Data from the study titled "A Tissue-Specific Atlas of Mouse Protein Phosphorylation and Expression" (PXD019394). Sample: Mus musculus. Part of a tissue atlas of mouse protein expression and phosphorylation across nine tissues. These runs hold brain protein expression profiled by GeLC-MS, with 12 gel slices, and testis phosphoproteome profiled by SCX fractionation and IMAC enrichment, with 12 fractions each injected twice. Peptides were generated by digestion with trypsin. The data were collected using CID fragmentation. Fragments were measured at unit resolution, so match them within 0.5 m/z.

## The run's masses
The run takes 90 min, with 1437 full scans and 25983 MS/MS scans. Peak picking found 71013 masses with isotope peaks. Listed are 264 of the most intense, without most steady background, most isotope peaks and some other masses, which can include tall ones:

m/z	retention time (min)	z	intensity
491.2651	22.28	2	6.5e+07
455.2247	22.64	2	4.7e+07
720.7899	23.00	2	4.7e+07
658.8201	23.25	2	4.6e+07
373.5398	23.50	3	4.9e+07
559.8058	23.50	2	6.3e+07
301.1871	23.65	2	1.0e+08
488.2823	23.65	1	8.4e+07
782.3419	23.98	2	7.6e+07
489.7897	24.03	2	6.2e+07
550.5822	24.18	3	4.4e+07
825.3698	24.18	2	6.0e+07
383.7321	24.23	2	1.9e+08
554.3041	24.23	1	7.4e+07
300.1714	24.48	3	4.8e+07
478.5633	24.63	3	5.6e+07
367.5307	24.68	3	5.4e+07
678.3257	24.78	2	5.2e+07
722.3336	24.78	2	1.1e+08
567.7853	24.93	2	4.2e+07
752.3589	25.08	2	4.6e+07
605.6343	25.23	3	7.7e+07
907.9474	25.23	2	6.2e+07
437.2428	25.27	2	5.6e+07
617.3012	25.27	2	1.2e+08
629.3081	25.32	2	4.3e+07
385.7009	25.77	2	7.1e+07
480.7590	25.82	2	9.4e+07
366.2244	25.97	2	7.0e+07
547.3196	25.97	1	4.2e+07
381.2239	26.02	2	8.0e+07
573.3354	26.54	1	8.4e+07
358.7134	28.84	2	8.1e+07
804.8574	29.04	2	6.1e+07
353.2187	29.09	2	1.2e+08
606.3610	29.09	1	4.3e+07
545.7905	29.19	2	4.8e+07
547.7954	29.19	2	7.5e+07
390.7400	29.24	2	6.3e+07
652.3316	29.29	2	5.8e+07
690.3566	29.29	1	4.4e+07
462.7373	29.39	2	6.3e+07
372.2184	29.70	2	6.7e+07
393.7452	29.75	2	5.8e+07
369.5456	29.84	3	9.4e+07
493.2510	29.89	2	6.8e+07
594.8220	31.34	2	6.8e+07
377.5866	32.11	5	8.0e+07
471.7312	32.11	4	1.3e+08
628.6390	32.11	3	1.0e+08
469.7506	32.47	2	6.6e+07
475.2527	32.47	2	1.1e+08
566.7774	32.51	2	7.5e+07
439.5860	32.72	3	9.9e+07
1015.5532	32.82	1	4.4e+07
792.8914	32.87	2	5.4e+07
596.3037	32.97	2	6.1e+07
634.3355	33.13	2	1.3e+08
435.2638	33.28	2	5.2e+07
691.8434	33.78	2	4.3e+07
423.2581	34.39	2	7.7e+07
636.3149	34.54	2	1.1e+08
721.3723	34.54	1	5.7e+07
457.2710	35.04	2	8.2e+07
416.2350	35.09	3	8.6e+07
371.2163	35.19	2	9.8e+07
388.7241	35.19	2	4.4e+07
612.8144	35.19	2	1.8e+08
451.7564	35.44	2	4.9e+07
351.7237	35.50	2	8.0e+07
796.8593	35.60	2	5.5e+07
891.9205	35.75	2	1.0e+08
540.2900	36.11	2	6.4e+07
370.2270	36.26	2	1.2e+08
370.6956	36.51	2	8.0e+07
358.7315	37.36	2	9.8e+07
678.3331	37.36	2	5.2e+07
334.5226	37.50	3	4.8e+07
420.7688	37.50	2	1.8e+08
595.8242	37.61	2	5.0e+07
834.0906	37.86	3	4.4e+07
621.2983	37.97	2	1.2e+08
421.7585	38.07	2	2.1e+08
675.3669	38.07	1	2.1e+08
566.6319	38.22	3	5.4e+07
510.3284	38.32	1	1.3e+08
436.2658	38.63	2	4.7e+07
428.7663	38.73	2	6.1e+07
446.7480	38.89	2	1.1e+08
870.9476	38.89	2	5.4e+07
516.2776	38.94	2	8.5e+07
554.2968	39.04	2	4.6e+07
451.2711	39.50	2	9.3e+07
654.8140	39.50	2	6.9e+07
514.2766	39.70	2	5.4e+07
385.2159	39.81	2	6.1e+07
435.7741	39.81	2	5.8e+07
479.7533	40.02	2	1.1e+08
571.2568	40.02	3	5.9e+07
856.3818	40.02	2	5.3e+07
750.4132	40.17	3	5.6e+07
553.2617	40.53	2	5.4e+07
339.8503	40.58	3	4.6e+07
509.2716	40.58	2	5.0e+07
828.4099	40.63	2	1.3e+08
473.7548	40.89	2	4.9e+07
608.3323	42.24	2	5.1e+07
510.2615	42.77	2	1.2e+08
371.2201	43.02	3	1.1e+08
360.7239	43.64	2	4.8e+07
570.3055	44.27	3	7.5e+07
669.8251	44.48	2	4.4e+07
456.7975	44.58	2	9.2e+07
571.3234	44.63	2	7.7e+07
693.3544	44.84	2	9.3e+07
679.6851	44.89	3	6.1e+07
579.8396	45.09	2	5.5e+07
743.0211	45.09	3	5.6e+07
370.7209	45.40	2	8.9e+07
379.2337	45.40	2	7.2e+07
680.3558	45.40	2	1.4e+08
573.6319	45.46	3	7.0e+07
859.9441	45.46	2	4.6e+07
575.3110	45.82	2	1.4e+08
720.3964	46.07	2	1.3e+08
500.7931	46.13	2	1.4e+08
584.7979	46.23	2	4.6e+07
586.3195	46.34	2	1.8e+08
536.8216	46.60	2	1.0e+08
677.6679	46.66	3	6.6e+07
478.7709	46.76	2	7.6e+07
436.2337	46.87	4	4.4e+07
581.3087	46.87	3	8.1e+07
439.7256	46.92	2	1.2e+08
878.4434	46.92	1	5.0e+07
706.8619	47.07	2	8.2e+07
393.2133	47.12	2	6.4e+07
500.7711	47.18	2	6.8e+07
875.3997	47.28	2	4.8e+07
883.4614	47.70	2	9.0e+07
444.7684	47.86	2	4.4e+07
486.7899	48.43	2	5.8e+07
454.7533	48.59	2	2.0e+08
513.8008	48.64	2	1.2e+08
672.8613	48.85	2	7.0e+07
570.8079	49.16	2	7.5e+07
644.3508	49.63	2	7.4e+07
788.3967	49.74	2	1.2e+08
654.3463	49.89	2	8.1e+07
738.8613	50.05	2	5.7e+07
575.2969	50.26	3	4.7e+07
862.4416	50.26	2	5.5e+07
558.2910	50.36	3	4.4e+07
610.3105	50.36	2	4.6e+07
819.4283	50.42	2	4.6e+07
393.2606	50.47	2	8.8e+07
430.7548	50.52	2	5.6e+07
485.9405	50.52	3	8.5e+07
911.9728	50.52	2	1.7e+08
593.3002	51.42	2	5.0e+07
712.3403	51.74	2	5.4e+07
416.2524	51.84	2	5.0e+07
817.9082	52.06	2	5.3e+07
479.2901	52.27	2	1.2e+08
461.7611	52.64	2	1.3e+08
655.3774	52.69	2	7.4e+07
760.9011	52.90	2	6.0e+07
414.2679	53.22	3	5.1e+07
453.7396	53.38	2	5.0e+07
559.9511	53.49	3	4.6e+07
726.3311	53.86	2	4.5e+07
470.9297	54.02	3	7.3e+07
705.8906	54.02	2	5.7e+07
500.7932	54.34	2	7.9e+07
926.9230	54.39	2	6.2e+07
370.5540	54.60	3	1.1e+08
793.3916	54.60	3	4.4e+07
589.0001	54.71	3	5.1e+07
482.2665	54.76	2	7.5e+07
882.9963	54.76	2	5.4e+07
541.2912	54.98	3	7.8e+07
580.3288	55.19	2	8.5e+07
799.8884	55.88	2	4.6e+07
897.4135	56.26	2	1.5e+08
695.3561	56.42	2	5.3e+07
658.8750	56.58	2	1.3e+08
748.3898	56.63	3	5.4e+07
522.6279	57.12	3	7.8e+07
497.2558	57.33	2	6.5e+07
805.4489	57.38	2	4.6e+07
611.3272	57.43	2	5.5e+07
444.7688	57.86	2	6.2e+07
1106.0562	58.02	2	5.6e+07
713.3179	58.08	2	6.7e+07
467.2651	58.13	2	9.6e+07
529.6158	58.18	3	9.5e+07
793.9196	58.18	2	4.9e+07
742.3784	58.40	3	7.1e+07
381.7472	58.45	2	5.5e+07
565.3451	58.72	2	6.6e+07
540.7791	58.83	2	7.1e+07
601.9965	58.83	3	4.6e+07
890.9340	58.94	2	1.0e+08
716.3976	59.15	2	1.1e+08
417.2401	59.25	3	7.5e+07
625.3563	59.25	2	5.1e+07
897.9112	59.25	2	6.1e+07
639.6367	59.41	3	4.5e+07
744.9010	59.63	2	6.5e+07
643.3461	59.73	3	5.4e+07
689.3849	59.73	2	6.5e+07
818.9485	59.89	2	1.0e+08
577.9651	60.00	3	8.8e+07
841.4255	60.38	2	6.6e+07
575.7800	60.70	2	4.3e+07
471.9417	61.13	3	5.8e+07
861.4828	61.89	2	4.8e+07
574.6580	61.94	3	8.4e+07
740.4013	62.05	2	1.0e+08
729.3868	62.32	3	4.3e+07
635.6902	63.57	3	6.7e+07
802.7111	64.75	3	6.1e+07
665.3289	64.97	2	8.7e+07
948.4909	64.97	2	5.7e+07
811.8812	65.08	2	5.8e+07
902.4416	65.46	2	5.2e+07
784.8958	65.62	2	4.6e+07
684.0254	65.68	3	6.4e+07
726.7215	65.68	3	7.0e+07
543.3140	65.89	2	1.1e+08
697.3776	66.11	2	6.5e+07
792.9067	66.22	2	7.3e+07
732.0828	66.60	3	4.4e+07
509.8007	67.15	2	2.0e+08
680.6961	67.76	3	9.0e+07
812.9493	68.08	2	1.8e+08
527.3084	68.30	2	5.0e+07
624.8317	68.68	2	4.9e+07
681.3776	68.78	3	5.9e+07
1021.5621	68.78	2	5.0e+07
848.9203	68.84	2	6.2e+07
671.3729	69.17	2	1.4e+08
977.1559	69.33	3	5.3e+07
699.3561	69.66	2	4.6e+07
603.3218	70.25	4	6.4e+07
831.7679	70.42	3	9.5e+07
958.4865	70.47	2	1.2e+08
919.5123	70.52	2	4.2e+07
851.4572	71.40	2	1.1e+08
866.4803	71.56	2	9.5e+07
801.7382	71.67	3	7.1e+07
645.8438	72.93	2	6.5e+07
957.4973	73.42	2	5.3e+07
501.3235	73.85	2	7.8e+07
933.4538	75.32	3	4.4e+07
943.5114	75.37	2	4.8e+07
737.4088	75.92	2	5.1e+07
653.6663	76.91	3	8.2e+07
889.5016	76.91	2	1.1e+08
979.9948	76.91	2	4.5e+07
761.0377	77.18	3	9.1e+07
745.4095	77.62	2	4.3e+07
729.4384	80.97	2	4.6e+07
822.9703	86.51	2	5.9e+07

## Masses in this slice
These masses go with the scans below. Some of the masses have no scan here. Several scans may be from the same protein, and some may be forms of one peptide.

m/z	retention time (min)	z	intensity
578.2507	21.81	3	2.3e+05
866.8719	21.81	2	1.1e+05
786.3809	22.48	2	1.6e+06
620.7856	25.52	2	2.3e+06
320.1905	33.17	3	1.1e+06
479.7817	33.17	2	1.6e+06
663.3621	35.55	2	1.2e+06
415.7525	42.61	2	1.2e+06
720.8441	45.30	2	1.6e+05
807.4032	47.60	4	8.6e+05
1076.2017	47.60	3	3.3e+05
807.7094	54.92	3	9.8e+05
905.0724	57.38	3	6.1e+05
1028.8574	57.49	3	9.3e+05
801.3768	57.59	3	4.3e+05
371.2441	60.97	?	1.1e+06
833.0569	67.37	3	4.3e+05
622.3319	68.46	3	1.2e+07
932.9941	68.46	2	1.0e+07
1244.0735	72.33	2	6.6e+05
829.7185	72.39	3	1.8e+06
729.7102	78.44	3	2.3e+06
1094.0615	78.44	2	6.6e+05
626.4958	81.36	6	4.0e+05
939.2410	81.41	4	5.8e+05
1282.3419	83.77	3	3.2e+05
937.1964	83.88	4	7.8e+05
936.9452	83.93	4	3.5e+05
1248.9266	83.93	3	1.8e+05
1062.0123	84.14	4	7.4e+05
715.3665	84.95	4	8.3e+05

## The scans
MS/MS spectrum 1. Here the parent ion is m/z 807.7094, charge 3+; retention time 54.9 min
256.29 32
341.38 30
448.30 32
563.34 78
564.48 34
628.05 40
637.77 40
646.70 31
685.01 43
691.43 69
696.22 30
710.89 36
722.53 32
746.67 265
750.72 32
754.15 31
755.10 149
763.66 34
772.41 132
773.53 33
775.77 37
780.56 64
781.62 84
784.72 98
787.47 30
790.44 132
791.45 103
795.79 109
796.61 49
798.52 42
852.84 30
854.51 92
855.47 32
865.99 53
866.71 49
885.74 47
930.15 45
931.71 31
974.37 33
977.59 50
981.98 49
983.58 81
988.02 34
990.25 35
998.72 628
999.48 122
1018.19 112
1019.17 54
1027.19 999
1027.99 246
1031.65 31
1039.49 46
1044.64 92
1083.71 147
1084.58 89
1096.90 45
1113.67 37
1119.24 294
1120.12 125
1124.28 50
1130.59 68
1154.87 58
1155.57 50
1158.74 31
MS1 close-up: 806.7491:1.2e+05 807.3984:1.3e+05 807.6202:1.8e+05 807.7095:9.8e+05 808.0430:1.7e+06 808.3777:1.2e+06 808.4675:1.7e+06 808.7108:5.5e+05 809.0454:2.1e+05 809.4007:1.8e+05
Suggested sequence: LAALGPEGAHGDTTFEYQDLC[+57.0215]R, probability 99%
Identified fragments: 448.30 = y3, 563.34 = y4, 854.51 = y6, 983.58 = y7, 1130.59 = y8, 998.72 = y17++, 1027.19 = y18++, 1083.71 = y19++, 1119.24 = y20++, 746.67 = y20+++, 256.29 = b3, 780.56 = b9, 784.72 = b16++, 865.99 = b17++, 930.15 = b18++, 1124.28 = b21++, 1018.19 = y18-H2O++, 341.38 = a4, 564.48 = y4 13C, 855.47 = y6 13C

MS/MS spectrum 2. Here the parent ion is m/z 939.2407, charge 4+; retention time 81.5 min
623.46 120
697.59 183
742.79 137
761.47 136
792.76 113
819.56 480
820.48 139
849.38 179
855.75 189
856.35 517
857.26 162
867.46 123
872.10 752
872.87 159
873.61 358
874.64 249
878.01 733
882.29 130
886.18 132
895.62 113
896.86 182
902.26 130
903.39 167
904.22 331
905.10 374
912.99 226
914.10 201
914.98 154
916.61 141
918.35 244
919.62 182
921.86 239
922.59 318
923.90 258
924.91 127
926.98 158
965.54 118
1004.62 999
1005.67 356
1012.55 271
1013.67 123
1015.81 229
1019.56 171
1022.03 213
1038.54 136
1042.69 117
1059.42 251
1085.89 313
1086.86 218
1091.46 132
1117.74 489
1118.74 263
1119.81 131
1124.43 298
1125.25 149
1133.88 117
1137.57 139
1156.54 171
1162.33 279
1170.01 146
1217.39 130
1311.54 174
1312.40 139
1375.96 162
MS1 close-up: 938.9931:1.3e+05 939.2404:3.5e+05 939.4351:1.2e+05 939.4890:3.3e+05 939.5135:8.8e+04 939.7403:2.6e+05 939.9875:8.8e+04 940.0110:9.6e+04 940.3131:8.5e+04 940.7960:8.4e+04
Suggested sequence: FVHTSFHGVGHDYVQLAFQ[+0.9840]VFGFKPPIPVPEQK, probability 50%; FVHTSFHGVGHDYVQLAFQVFGFKPPIPVPEQK isolated at M+1, probability 20%; FVHTSFHGVGHDYVQLAFQVFGFKPPIPVPEQ[+0.9840]K, probability 10%; FVHTSFHGVGHDYVQ[+0.9840]LAFQVFGFKPPIPVPEQK, probability 5%
Identified fragments (first sequence): 1004.62 = y9, 965.54 = y17++, 1217.39 = y21++, 1012.55 = b9, 912.99 = b16++, 1311.54 = b23++, 1375.96 = b24++, 1117.74 = b30+++, 904.22 = b16-H2O++, 742.79 = b13++ or y13++, 856.35 = b7 or b15++, 1022.03 = b18++ or y18++, 1005.67 = y9 13C, 1013.67 = b9 13C

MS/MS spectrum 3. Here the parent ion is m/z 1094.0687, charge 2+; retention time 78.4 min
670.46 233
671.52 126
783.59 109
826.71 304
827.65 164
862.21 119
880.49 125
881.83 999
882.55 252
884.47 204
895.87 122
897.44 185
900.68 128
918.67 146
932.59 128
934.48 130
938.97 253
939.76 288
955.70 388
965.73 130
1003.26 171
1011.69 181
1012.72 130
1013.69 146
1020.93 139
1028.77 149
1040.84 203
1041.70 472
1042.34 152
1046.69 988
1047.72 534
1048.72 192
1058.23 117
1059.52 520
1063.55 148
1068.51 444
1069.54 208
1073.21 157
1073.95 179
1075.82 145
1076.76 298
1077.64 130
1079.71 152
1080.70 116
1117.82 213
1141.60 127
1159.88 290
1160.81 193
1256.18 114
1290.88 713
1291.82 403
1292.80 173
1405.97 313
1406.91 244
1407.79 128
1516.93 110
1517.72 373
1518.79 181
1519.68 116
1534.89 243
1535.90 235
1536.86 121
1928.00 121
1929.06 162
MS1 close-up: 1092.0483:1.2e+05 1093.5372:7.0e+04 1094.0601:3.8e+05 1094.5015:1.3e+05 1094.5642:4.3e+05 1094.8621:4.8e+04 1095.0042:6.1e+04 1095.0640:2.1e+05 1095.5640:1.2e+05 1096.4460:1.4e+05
Suggested sequence: FYDNIEDMIGYRPLSLIK, probability 90%
Identified fragments: 670.46 = y6, 826.71 = y7, 1046.69 = y9, 1159.88 = y10, 1290.88 = y11, 1405.97 = y12, 1534.89 = y13, 881.83 = y15++, 897.44 = b7, 1141.60 = b9, 1517.72 = b12, 1928.00 = b16, 1516.93 = y13-H2O, 880.49 = b7-NH3, 1028.77 = y9-H2O or b8, 671.52 = y6 13C, 827.65 = y7 13C, 1047.72 = y9 13C, 1160.81 = y10 13C, 1291.82 = y11 13C, 1406.91 = y12 13C, 1518.79 = b12 13C, 1535.90 = y13 13C, 1929.06 = b16 13C

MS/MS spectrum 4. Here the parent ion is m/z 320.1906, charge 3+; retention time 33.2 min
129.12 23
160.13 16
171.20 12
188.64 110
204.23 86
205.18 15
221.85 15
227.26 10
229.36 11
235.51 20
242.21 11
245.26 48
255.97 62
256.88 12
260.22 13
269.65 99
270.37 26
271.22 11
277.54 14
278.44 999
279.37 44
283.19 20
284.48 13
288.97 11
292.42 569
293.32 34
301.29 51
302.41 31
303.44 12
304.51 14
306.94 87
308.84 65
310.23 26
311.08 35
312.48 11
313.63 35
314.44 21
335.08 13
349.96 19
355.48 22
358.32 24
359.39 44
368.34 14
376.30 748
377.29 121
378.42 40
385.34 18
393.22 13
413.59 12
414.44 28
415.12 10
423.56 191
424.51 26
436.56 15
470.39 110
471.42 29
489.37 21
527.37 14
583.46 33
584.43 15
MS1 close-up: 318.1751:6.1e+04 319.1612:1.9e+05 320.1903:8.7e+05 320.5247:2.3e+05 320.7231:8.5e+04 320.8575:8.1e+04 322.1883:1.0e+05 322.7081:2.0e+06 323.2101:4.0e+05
Suggested sequence: IKDLLGN[+0.9840]GK, probability 95%
Identified fragments: 204.23 = y2, 376.30 = y4, 188.64 = y4++, 489.37 = y5, 245.26 = y5++, 423.56 = y8++, 470.39 = b4, 583.46 = b5, 292.42 = b5++, 377.29 = y4 13C, 471.42 = b4 13C, 584.43 = b5 13C

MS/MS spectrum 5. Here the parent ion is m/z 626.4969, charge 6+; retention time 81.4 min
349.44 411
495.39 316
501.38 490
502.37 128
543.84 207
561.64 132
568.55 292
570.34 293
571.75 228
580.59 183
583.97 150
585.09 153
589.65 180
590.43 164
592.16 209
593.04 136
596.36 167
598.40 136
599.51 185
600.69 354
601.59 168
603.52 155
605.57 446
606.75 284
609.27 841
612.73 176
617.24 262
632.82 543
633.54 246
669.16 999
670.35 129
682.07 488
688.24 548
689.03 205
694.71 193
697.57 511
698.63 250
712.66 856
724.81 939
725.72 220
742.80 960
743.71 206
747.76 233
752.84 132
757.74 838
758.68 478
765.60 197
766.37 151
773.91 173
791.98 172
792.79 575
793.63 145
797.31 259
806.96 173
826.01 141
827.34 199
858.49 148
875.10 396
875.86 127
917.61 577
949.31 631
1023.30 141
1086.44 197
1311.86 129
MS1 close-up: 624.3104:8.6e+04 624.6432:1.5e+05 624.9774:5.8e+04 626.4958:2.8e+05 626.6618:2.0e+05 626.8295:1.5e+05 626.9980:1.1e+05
Suggested sequence: FVHTSFHGVGHDYVQLAFQVFGFKPPIPVPEQK isolated at M+1, probability 55%; FVHTSFHGVGHDYVQ[+0.9840]LAFQVFGFKPPIPVPEQK, probability 5%
Identified fragments (first sequence): 501.38 = y4, 600.69 = y5, 697.57 = y6, 349.44 = y6++, 669.16 = y12++, 792.79 = b14++, 609.27 = b16+++, 632.82 = b17+++, 1086.44 = b19++, 724.81 = b19+++, 917.61 = b24+++, 742.80 = y13++ or b13++, 502.37 = y4 13C, 601.59 = y5 13C, 698.63 = y6 13C

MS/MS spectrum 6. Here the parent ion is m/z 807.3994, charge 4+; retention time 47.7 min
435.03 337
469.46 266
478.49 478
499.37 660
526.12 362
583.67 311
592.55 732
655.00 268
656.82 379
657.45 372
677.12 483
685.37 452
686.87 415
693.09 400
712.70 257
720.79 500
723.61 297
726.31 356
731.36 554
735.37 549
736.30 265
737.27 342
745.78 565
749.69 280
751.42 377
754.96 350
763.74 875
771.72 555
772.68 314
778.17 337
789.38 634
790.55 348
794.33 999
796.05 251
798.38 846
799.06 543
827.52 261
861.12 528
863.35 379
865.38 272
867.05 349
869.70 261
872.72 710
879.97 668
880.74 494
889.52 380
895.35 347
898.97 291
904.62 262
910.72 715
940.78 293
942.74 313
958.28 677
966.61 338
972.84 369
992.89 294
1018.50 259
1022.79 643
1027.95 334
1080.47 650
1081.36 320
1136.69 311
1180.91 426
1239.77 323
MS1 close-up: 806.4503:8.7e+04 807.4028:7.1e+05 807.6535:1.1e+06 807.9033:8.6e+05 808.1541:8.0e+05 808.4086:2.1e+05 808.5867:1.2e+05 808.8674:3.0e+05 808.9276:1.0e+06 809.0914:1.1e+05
Suggested sequence: RPFTNDHSLDEGVGLVHSNTATEHIPSPAK, probability 99%
Identified fragments: 499.37 = y5, 879.97 = y17++, 958.28 = y19++, 1022.79 = y20++, 1136.69 = y22++, 731.36 = b6, 656.82 = b11++, 685.37 = b12++, 869.70 = b16++, 655.00 = b18+++, 1239.77 = b23++, 469.46 = b8-H2O++, 1018.50 = y29-H2O+++ or y29-NH3+++

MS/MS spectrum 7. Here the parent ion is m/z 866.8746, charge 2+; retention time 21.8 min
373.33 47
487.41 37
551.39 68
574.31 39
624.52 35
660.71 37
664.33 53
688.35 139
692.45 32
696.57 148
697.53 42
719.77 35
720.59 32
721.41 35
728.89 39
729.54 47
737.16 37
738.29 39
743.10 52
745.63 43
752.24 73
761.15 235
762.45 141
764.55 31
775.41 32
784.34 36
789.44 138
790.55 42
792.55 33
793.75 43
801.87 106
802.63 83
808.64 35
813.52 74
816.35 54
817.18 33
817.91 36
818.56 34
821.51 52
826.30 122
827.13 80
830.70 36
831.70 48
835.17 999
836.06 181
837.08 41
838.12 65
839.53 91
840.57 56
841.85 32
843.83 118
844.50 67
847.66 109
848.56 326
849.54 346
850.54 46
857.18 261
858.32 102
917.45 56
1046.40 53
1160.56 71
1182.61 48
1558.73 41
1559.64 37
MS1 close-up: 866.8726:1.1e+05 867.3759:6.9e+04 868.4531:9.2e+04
Suggested sequence: LVEAC[+57.0215]NEQTHNM[+15.9949]DR, probability 99%
Identified fragments: 551.39 = y4, 688.35 = y5, 789.44 = y6, 917.45 = y7, 1046.40 = y8, 1160.56 = y9, 696.57 = y11++, 761.15 = y12++, 816.35 = b7, 1182.61 = b10, 1558.73 = b13, 790.55 = y6 13C, 817.18 = b7 13C, 1559.64 = b13 13C

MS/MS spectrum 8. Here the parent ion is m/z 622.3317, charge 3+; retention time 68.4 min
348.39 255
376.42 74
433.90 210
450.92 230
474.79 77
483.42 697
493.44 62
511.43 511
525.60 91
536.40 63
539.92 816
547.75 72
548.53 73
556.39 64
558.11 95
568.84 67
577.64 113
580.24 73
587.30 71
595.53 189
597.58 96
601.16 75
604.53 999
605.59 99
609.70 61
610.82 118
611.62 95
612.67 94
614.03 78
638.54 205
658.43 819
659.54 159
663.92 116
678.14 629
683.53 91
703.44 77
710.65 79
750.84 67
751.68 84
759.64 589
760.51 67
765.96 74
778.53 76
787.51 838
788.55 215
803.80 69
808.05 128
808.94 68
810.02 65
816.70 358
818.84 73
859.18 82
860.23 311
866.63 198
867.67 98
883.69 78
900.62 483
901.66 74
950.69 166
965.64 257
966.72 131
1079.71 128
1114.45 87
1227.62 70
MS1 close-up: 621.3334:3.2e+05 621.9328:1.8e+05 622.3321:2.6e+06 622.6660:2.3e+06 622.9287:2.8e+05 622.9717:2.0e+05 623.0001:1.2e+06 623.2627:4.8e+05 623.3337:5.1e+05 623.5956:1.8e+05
Suggested sequence: KNPQAVLDVLEFYNSK, probability 99%
Identified fragments: 348.39 = y3, 511.43 = y4, 658.43 = y5, 787.51 = y6, 900.62 = y7, 450.92 = y7++, 558.11 = y9++, 663.92 = y11++, 638.54 = b6, 751.68 = b7, 376.42 = b7++, 866.63 = b8, 433.90 = b8++, 965.64 = b9, 483.42 = b9++, 539.92 = b10++, 604.53 = b11++, 678.14 = b12++, 759.64 = b13++, 816.70 = b14++, 860.23 = b15++, 493.44 = y4-H2O, 595.53 = b11-H2O++, 659.54 = y5 13C, 788.55 = y6 13C, 867.67 = b8 13C, 901.66 = y7 13C, 966.72 = b9 13C

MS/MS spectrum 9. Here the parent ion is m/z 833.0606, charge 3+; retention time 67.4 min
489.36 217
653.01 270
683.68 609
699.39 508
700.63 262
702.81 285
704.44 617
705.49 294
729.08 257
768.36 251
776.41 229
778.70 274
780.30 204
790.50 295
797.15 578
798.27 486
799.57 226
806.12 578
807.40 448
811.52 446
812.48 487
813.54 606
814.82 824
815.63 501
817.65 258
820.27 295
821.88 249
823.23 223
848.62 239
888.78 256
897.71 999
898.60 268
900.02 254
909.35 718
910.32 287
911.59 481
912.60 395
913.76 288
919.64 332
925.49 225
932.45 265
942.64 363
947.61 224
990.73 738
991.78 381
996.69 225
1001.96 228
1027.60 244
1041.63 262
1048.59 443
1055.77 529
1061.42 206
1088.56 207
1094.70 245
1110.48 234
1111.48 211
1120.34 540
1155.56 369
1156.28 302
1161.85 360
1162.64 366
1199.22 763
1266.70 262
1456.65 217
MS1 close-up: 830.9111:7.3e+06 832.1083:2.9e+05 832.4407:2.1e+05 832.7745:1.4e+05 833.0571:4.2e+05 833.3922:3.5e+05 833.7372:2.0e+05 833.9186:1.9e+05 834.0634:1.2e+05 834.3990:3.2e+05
Suggested sequence: VLM[+15.9949]EDDDLYSC[+57.0215]VVENPISQVR, probability 90%
Identified fragments: 699.39 = y6, 813.54 = y7, 942.64 = y8, 1041.63 = y9, 1110.48 = b9, 1456.65 = b12, 729.08 = b12++, 778.70 = b13++, 900.02 = b15++, 1048.59 = b18++, 925.49 = y8-NH3, 489.36 = y4 or b4, 947.61 = y16++ or b8

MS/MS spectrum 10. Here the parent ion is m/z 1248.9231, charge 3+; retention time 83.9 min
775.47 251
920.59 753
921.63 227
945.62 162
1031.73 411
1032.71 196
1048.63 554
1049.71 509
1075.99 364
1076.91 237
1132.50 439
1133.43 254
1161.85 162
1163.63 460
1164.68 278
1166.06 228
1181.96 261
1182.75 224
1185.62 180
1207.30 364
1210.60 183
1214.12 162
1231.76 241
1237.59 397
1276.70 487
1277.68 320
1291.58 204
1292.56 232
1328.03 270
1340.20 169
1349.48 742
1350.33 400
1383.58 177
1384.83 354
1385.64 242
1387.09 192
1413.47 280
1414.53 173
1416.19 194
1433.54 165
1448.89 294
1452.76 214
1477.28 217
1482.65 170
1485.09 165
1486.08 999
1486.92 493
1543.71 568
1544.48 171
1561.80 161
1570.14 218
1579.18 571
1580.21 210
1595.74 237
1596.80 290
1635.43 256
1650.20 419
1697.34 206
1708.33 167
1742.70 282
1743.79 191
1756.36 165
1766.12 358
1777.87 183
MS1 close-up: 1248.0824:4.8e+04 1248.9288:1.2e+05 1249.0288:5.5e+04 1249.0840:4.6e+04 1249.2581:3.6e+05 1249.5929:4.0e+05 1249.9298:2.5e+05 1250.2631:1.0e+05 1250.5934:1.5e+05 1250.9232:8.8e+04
Suggested sequence: SKDEEADSDNYEVLFNLEELKLDQPFIDC[+57.0215]IR, probability 90%
Identified fragments: 920.59 = y7, 1048.63 = y8, 1163.63 = y9, 1276.70 = y10, 1075.99 = y17++, 1132.50 = y18++, 1181.96 = y19++, 1328.03 = y21++, 1384.83 = y22++, 1486.08 = y24++, 1543.71 = y25++, 1579.18 = y26++, 775.47 = b7, 1383.58 = b12, 1482.65 = b13, 1595.74 = b14, 1742.70 = b15, 1291.58 = b22++, 1349.48 = b23++, 1413.47 = b24++, 1756.36 = y29-H2O++, 1340.20 = b23-H2O++, 1452.76 = b25-H2O++, 921.63 = y7 13C, 1164.68 = y9 13C, 1277.68 = y10 13C, 1596.80 = b14 13C, 1743.79 = b15 13C

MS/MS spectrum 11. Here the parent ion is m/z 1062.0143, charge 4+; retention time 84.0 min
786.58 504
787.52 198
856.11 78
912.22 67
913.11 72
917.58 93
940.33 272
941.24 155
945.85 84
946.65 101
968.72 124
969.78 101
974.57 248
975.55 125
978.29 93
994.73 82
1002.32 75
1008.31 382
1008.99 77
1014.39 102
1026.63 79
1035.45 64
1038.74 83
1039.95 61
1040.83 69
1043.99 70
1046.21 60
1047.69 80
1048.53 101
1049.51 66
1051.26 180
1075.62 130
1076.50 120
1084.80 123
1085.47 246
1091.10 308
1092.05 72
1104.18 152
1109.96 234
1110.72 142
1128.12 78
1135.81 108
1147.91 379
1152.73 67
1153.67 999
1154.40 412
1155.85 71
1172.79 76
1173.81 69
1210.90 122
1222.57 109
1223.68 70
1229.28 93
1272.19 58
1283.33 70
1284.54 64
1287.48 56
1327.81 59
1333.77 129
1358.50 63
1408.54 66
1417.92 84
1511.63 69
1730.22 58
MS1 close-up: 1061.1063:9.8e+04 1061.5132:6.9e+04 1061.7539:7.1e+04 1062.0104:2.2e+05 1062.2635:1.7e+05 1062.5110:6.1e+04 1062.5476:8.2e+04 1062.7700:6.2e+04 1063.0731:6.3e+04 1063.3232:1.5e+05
Suggested sequence: EKERPEISLPSDFEHTIHVGFDAVTGEFTGMPEQWAR isolated at M+2, probability 90%
Identified fragments: 786.58 = y6, 917.58 = y7, 974.57 = y8, 1075.62 = y9, 1222.57 = y10, 1408.54 = y12, 1358.50 = y24++, 1008.31 = b27+++, 1153.67 = b31+++, 1333.77 = y11-H2O or b35+++, 787.52 = y6 13C, 975.55 = y8 13C, 1223.68 = y10 13C

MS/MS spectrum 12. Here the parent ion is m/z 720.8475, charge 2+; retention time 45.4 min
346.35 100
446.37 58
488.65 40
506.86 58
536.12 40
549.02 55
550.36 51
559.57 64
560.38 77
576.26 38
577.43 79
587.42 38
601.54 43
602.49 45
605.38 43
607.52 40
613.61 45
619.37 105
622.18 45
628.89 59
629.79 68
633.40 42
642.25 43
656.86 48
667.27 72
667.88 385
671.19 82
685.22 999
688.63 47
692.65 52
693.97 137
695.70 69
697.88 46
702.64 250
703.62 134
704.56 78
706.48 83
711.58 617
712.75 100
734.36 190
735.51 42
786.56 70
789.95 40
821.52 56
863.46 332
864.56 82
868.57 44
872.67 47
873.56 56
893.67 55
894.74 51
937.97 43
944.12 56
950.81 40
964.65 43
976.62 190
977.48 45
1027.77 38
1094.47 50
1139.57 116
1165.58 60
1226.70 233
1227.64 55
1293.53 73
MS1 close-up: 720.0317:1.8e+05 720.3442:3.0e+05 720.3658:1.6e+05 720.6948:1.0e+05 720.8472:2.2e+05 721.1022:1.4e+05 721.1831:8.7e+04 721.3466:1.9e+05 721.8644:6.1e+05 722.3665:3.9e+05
Suggested sequence: VNSYIEDC[+57.0215]IAQK isolated at M+1, probability 99%
Identified fragments: 346.35 = y3, 619.37 = y5, 734.36 = y6, 863.46 = y7, 976.62 = y8, 1139.57 = y9, 1226.70 = y10, 671.19 = y11++, 577.43 = b5, 706.48 = b6, 821.52 = b7, 1094.47 = b9, 1165.58 = b10, 1293.53 = b11, 446.37 = b4-H2O, 560.38 = b5-NH3, 711.58 = precursor-H2O++, 735.51 = y6 13C, 864.56 = y7 13C, 977.48 = y8 13C, 1227.64 = y10 13C

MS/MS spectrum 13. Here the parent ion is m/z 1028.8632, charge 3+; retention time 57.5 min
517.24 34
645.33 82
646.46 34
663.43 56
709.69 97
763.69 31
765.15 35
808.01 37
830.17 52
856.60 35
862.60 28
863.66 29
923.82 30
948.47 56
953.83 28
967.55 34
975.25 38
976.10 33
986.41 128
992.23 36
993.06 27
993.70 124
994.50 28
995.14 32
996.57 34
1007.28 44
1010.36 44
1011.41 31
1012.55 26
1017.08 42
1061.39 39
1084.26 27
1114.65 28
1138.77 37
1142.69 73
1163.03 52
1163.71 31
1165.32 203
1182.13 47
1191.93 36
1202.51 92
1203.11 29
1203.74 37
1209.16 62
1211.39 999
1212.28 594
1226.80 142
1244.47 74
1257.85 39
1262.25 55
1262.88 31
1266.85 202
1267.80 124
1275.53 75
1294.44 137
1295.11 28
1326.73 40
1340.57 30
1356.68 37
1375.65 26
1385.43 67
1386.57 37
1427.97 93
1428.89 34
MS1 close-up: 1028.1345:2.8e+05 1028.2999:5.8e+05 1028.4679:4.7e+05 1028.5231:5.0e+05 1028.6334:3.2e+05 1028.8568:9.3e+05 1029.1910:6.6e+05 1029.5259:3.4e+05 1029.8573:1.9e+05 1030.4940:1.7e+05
Suggested sequence: GAGEGYQPPNIILDIQPGGNHVIEDSHKK isolated at M+1, probability 80%
Identified fragments: 709.69 = y13++, 830.17 = y15++, 1211.39 = y22++, 1356.68 = y24++, 1385.43 = y25++, 663.43 = b7, 517.24 = b6-H2O, 645.33 = b7-H2O, 1226.80 = b24-H2O++, 1202.51 = y22-H2O++ or y22-NH3++, 646.46 = b7-H2O 13C

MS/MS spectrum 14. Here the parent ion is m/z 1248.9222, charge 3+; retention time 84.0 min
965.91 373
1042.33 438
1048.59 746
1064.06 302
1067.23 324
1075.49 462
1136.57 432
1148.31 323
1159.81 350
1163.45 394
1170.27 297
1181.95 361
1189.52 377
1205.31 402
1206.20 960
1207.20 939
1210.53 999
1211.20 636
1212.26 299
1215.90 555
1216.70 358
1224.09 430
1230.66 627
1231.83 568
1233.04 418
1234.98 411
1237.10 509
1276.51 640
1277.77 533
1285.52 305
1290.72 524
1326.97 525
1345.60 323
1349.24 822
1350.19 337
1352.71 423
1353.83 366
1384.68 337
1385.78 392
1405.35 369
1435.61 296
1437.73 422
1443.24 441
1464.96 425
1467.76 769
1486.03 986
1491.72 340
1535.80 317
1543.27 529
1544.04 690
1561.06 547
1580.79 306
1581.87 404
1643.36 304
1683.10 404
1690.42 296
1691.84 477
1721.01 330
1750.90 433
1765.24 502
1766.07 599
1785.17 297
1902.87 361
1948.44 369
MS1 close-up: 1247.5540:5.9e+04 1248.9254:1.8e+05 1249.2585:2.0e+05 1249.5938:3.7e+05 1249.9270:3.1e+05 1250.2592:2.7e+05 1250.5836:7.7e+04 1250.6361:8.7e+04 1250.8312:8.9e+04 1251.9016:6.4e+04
Same precursor as scan 10 and at about the same time. The peaks in common include that scan's b23++, y8, y9, y10, y19++, y22++, y24++ and y25++.
Suggested sequence: SKDEEADSDNYEVLFNLEELKLDQPFIDC[+57.0215]IR, probability 90%
Identified fragments: 1048.59 = y8, 1163.45 = y9, 1276.51 = y10, 1075.49 = y17++, 1181.95 = y19++, 1384.68 = y22++, 1486.03 = y24++, 1543.27 = y25++, 1643.36 = y27++, 1765.24 = y29++, 1234.98 = b21++, 1349.24 = b23++

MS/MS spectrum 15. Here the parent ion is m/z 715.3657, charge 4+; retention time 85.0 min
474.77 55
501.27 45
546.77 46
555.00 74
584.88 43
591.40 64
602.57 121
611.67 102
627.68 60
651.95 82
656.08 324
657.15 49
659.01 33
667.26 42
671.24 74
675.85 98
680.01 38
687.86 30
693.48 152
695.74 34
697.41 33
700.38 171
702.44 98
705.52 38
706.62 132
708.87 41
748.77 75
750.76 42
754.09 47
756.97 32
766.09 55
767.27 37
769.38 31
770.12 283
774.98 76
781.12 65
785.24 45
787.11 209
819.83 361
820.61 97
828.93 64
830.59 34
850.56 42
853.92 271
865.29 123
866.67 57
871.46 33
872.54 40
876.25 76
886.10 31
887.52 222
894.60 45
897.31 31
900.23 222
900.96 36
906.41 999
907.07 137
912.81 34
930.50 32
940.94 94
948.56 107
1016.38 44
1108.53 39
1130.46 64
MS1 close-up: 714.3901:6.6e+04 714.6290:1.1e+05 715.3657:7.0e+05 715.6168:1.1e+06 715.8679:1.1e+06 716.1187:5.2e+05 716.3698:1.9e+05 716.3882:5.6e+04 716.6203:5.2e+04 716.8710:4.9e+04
Suggested sequence: unassigned

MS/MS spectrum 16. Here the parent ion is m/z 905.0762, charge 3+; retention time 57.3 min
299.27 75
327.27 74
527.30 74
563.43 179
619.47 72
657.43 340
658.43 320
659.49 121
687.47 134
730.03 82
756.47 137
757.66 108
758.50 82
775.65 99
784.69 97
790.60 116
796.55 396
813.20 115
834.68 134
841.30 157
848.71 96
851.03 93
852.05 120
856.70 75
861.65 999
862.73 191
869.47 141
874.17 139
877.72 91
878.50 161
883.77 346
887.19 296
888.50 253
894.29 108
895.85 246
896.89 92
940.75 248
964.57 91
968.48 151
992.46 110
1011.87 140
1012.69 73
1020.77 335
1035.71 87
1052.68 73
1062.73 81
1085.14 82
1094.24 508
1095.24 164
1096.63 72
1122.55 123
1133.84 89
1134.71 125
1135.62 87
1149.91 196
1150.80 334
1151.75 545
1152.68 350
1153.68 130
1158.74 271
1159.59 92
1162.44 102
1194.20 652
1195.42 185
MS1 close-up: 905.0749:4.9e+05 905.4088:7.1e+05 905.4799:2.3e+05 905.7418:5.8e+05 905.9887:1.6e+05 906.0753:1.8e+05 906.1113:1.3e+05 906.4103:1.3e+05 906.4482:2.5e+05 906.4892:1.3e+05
Suggested sequence: YYAEM[+15.9949]C[+57.0215]ASPGQSDTTFLEEELKK, probability 99%
Identified fragments: 888.50 = y7, 1035.71 = y8, 619.47 = y10++, 784.69 = y13++, 813.20 = y14++, 861.65 = y15++, 940.75 = y17++, 1020.77 = y18++, 1094.24 = y19++, 1158.74 = y20++, 1194.20 = y21++, 796.55 = y21+++, 851.03 = y22+++, 327.27 = b2, 527.30 = b4, 992.46 = b8, 299.27 = a2, 730.03 = b13-H2O++ or y19+++

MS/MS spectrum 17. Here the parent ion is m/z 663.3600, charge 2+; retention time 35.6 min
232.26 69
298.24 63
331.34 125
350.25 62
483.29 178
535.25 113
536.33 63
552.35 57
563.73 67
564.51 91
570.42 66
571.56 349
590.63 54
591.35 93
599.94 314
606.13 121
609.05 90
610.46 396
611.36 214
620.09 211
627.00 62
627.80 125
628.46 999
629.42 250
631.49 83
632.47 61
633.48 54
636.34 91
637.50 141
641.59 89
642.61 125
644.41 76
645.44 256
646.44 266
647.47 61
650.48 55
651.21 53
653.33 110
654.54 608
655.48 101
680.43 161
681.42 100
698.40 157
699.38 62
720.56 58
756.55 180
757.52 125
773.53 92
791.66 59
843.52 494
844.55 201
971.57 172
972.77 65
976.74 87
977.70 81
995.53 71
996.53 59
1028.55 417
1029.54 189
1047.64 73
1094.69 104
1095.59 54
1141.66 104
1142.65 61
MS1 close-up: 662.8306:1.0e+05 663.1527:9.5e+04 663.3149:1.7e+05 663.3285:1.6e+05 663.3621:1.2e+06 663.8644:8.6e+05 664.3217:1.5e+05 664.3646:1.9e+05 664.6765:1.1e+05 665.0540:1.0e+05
Suggested sequence: SPLGQSQPTVVGR, probability 99%
Identified fragments: 232.26 = y2, 331.34 = y3, 628.46 = y6, 756.55 = y7, 843.52 = y8, 971.57 = y9, 1028.55 = y10, 1141.66 = y11, 571.56 = y11++, 620.09 = y12++, 298.24 = b3, 483.29 = b5, 570.42 = b6, 698.40 = b7, 995.53 = b10, 1094.69 = b11, 552.35 = b6-H2O, 680.43 = b7-H2O, 654.54 = precursor-H2O++, 629.42 = y6 13C, 699.38 = b7 13C, 844.55 = y8 13C, 1029.54 = y10 13C, 1095.59 = b11 13C, 1142.65 = y11 13C

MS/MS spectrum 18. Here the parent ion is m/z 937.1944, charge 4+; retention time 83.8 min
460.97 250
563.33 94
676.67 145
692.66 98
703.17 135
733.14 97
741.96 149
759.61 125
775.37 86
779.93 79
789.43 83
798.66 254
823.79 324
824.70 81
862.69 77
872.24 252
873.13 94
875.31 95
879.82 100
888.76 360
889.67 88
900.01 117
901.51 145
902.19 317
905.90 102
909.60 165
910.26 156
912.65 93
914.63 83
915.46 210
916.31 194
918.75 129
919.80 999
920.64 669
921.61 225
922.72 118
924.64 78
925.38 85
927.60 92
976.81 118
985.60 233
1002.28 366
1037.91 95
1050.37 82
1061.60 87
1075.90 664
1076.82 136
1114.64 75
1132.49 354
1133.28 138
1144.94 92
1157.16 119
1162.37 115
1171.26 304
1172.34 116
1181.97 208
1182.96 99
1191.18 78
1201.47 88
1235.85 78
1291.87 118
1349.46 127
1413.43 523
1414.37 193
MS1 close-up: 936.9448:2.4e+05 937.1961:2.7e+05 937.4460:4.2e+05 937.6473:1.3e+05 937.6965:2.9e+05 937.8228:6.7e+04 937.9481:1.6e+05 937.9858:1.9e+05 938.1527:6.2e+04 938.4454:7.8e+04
Suggested sequence: SKDEEADSDNYEVLFN[+0.9840]LEELKLDQPFIDC[+57.0215]IR, probability 40%; SKDEEADSDN[+0.9840]YEVLFNLEELKLDQPFIDC[+57.0215]IR, probability 20%; SKDEEADSDNYEVLFNLEELKLDQ[+0.9840]PFIDC[+57.0215]IR, probability 15%; SKDEEADSDNYEVLFNLEELKLDQPFIDC[+57.0215]IR isolated at M+1, probability 10%
Identified fragments (first sequence): 563.33 = y4, 676.67 = y5, 823.79 = y6, 460.97 = y7++, 703.17 = y11++, 759.61 = y12++, 888.76 = y14++, 1132.49 = y18++, 775.37 = b7, 862.69 = b8, 692.66 = b12++, 741.96 = b13++, 798.66 = b14++, 872.24 = b15++, 1235.85 = b21++, 824.70 = y6 13C

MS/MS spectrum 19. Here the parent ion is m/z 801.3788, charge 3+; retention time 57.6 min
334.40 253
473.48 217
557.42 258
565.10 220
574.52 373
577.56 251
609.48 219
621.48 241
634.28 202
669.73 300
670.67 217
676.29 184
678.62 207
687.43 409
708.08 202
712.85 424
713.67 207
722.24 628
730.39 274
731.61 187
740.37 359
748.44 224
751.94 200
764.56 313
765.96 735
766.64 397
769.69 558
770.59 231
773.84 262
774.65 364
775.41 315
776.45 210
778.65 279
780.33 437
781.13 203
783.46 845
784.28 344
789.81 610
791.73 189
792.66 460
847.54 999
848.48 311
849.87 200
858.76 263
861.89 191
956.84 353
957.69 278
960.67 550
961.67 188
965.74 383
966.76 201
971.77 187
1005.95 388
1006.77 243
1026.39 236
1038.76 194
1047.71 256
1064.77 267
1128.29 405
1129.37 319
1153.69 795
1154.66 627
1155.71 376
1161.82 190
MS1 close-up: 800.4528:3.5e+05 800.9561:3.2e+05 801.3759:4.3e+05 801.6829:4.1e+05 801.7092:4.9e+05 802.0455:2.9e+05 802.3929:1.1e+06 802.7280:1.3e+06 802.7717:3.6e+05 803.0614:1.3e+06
Suggested sequence: M[+15.9949]GFC[+57.0215]TDREDINSLC[+57.0215]LTVVQK, probability 99%
Identified fragments: 473.48 = y4, 574.52 = y5, 687.43 = y6, 847.54 = y7, 960.67 = y8, 1047.71 = y9, 1161.82 = y10, 1026.39 = y17++, 565.10 = b9++, 621.48 = b10++, 722.24 = b12++, 778.65 = b13++, 858.76 = b14++, 965.74 = b16++, 1064.77 = b18++, 557.42 = y5-NH3, 848.48 = y7 13C, 961.67 = y8 13C

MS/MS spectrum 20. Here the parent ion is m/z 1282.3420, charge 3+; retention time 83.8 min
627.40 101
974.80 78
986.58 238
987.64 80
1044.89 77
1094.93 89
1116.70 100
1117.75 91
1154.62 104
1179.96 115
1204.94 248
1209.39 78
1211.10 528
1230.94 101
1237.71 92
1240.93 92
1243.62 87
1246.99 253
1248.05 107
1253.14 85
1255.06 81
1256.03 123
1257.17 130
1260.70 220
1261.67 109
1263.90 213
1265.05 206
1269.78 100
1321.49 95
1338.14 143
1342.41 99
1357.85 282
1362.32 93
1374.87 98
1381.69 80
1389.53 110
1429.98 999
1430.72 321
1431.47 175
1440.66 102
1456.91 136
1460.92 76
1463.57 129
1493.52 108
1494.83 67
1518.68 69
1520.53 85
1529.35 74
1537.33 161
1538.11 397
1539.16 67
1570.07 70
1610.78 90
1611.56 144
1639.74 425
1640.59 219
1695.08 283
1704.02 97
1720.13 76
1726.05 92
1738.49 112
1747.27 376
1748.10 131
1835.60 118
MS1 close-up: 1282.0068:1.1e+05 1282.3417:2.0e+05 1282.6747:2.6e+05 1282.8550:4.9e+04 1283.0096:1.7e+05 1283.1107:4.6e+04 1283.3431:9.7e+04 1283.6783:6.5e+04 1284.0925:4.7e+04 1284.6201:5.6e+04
Suggested sequence: TLHSQGFSQPSLTTLSAFSAGGVLVGALC[+57.0215]NSKPELLR isolated at M+1, probability 95%
Identified fragments: 627.40 = y5, 1116.70 = y9, 1357.85 = y12, 1456.91 = y13, 1570.07 = y14, 1726.05 = y16, 1044.89 = y20++, 1230.94 = y24++, 1338.14 = y26++, 1381.69 = y27++, 1429.98 = y28++, 1537.33 = y30++, 1610.78 = y31++, 1639.74 = y32++, 1747.27 = y34++, 1211.10 = y35+++, 986.58 = b9, 1835.60 = b36++, 1263.90 = b26-H2O++, 987.64 = b9 13C

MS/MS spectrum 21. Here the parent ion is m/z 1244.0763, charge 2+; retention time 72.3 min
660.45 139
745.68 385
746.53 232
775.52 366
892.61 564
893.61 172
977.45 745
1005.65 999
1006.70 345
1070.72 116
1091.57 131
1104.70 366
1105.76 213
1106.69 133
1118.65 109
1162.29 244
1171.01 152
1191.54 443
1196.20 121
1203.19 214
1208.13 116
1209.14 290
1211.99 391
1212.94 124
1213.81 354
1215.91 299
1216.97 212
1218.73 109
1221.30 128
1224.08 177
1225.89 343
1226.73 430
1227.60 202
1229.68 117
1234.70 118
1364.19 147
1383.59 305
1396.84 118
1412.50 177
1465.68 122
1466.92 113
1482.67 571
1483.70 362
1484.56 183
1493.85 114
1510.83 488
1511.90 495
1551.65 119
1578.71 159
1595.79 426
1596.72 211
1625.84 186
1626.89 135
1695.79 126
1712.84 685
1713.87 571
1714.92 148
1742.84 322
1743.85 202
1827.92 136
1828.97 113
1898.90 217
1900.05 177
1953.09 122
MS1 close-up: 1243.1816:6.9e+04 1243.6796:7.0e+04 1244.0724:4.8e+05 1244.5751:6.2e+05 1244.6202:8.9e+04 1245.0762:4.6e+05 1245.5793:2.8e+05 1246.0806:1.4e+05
Relative to scan 10, this peptide measures about 1257.61 Da lighter. The peaks in common include scan 10's b7, b12, b13, b14 and b15.
Suggested sequence: SKDEEADSDNYEVLFNLEELK, probability 99%
Identified fragments: 745.68 = y6, 892.61 = y7, 1005.65 = y8, 1104.70 = y9, 1396.84 = y11, 1510.83 = y12, 1625.84 = y13, 1712.84 = y14, 1827.92 = y15, 1898.90 = y16, 660.45 = b6, 775.52 = b7, 977.45 = b9, 1091.57 = b10, 1383.59 = b12, 1482.67 = b13, 1595.79 = b14, 1742.84 = b15, 1493.85 = y12-NH3, 1465.68 = b13-NH3, 1578.71 = b14-NH3, 746.53 = y6 13C, 893.61 = y7 13C, 1006.70 = y8 13C, 1105.76 = y9 13C, 1483.70 = b13 13C, 1511.90 = y12 13C, 1596.72 = b14 13C, 1626.89 = y13 13C, 1713.87 = y14 13C, 1743.85 = b15 13C, 1828.97 = y15 13C, 1900.05 = y16 13C

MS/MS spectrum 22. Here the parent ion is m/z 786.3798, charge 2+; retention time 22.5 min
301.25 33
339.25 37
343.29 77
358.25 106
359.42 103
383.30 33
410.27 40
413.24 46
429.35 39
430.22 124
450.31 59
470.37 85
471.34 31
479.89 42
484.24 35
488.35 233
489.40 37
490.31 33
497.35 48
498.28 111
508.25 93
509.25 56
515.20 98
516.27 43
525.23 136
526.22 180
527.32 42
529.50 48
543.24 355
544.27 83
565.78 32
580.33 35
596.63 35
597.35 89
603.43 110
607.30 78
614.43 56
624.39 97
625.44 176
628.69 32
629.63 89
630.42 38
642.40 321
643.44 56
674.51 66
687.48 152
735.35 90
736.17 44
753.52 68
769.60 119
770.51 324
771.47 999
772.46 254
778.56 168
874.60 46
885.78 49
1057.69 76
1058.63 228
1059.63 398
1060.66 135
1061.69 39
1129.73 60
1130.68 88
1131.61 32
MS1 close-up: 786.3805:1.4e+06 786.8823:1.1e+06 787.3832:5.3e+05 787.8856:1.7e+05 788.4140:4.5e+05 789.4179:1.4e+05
Suggested sequence: no reliable match

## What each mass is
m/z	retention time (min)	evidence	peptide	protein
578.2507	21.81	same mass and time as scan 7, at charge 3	LVEAC[+57.0215]NEQTHNM[+15.9949]DR	Mtmr9
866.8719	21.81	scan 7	LVEAC[+57.0215]NEQTHNM[+15.9949]DR	Mtmr9
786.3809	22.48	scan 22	no label	-
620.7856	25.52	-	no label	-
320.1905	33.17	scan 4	IKDLLGN[+0.9840]GK	Pgm2l1
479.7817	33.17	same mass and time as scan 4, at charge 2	IKDLLGN[+0.9840]GK	Pgm2l1
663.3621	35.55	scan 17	SPLGQSQPTVVGR	Ptprn
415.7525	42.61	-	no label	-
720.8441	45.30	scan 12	VNSYIEDC[+57.0215]IAQK isolated at M+1	Vps33a
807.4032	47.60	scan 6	RPFTNDHSLDEGVGLVHSNTATEHIPSPAK	a variant or close relative of Hmgcs1
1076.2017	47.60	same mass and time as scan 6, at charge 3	RPFTNDHSLDEGVGLVHSNTATEHIPSPAK	a variant or close relative of Hmgcs1
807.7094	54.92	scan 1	LAALGPEGAHGDTTFEYQDLC[+57.0215]R	Ptprn
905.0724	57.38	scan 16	YYAEM[+15.9949]C[+57.0215]ASPGQSDTTFLEEELKK	Pgm2l1
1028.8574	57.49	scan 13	GAGEGYQPPNIILDIQPGGNHVIEDSHKK isolated at M+1 (uncertain)	Prepl, if the peptide is right
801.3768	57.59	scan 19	M[+15.9949]GFC[+57.0215]TDREDINSLC[+57.0215]LTVVQK	Hmgcs1
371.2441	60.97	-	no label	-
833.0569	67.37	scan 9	VLM[+15.9949]EDDDLYSC[+57.0215]VVENPISQVR	Hepacam
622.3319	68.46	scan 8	KNPQAVLDVLEFYNSK	Pak1
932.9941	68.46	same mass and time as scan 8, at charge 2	KNPQAVLDVLEFYNSK	Pak1
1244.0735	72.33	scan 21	SKDEEADSDNYEVLFNLEELK	Prepl
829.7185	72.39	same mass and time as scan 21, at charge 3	SKDEEADSDNYEVLFNLEELK	Prepl
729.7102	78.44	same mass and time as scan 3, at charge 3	FYDNIEDMIGYRPLSLIK	Slc6a11
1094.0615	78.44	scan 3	FYDNIEDMIGYRPLSLIK	Slc6a11
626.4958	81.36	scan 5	FVHTSFHGVGHDYVQLAFQVFGFKPPIPVPEQK isolated at M+1 (uncertain)	Pgm2l1, if the peptide is right
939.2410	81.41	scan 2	FVHTSFHGVGHDYVQLAFQ[+0.9840]VFGFKPPIPVPEQK (modification uncertain)	Pgm2l1
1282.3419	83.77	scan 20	TLHSQGFSQPSLTTLSAFSAGGVLVGALC[+57.0215]NSKPELLR isolated at M+1	Prepl
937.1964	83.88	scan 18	SKDEEADSDNYEVLFN[+0.9840]LEELKLDQPFIDC[+57.0215]IR (modification uncertain)	Prepl
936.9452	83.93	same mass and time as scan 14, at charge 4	SKDEEADSDNYEVLFNLEELKLDQPFIDC[+57.0215]IR	Prepl
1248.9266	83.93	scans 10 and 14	SKDEEADSDNYEVLFNLEELKLDQPFIDC[+57.0215]IR	Prepl
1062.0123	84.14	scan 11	EKERPEISLPSDFEHTIHVGFDAVTGEFTGMPEQWAR isolated at M+2	Pak1
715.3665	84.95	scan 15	no label	-

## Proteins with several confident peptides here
- Scans 1 and 17: 2 peptides of Receptor-type tyrosine-protein phosphatase-like N (Ptprn, Q60673). These scans cover residues 449-461 and 612-633 of its 979 residues.
- Scans 2, 4 and 16: 3 peptides of Glucose 1,6-bisphosphate synthase (Pgm2l1, Q8CAA7). These scans cover residues 260-292, 418-426 and 577-599 of its 621 residues. Scan 5 may belong here too.
- Scans 6 and 19: 2 peptides of Hydroxymethylglutaryl-CoA synthase, cytoplasmic (Hmgcs1, Q8JZK9) or of its close relatives.
- Scans 8 and 11: 2 peptides of Serine/threonine-protein kinase PAK 1 (Pak1, O88643). These scans cover residues 69-105 and 119-134 of its 545 residues.
- Scans 10, 14, 18, 20 and 21: 3 peptides of Prolyl endopeptidase-like (Prepl, Q8C167). These scans cover residues 130-160 and 539-575 of its 725 residues. Scan 13 may belong here too.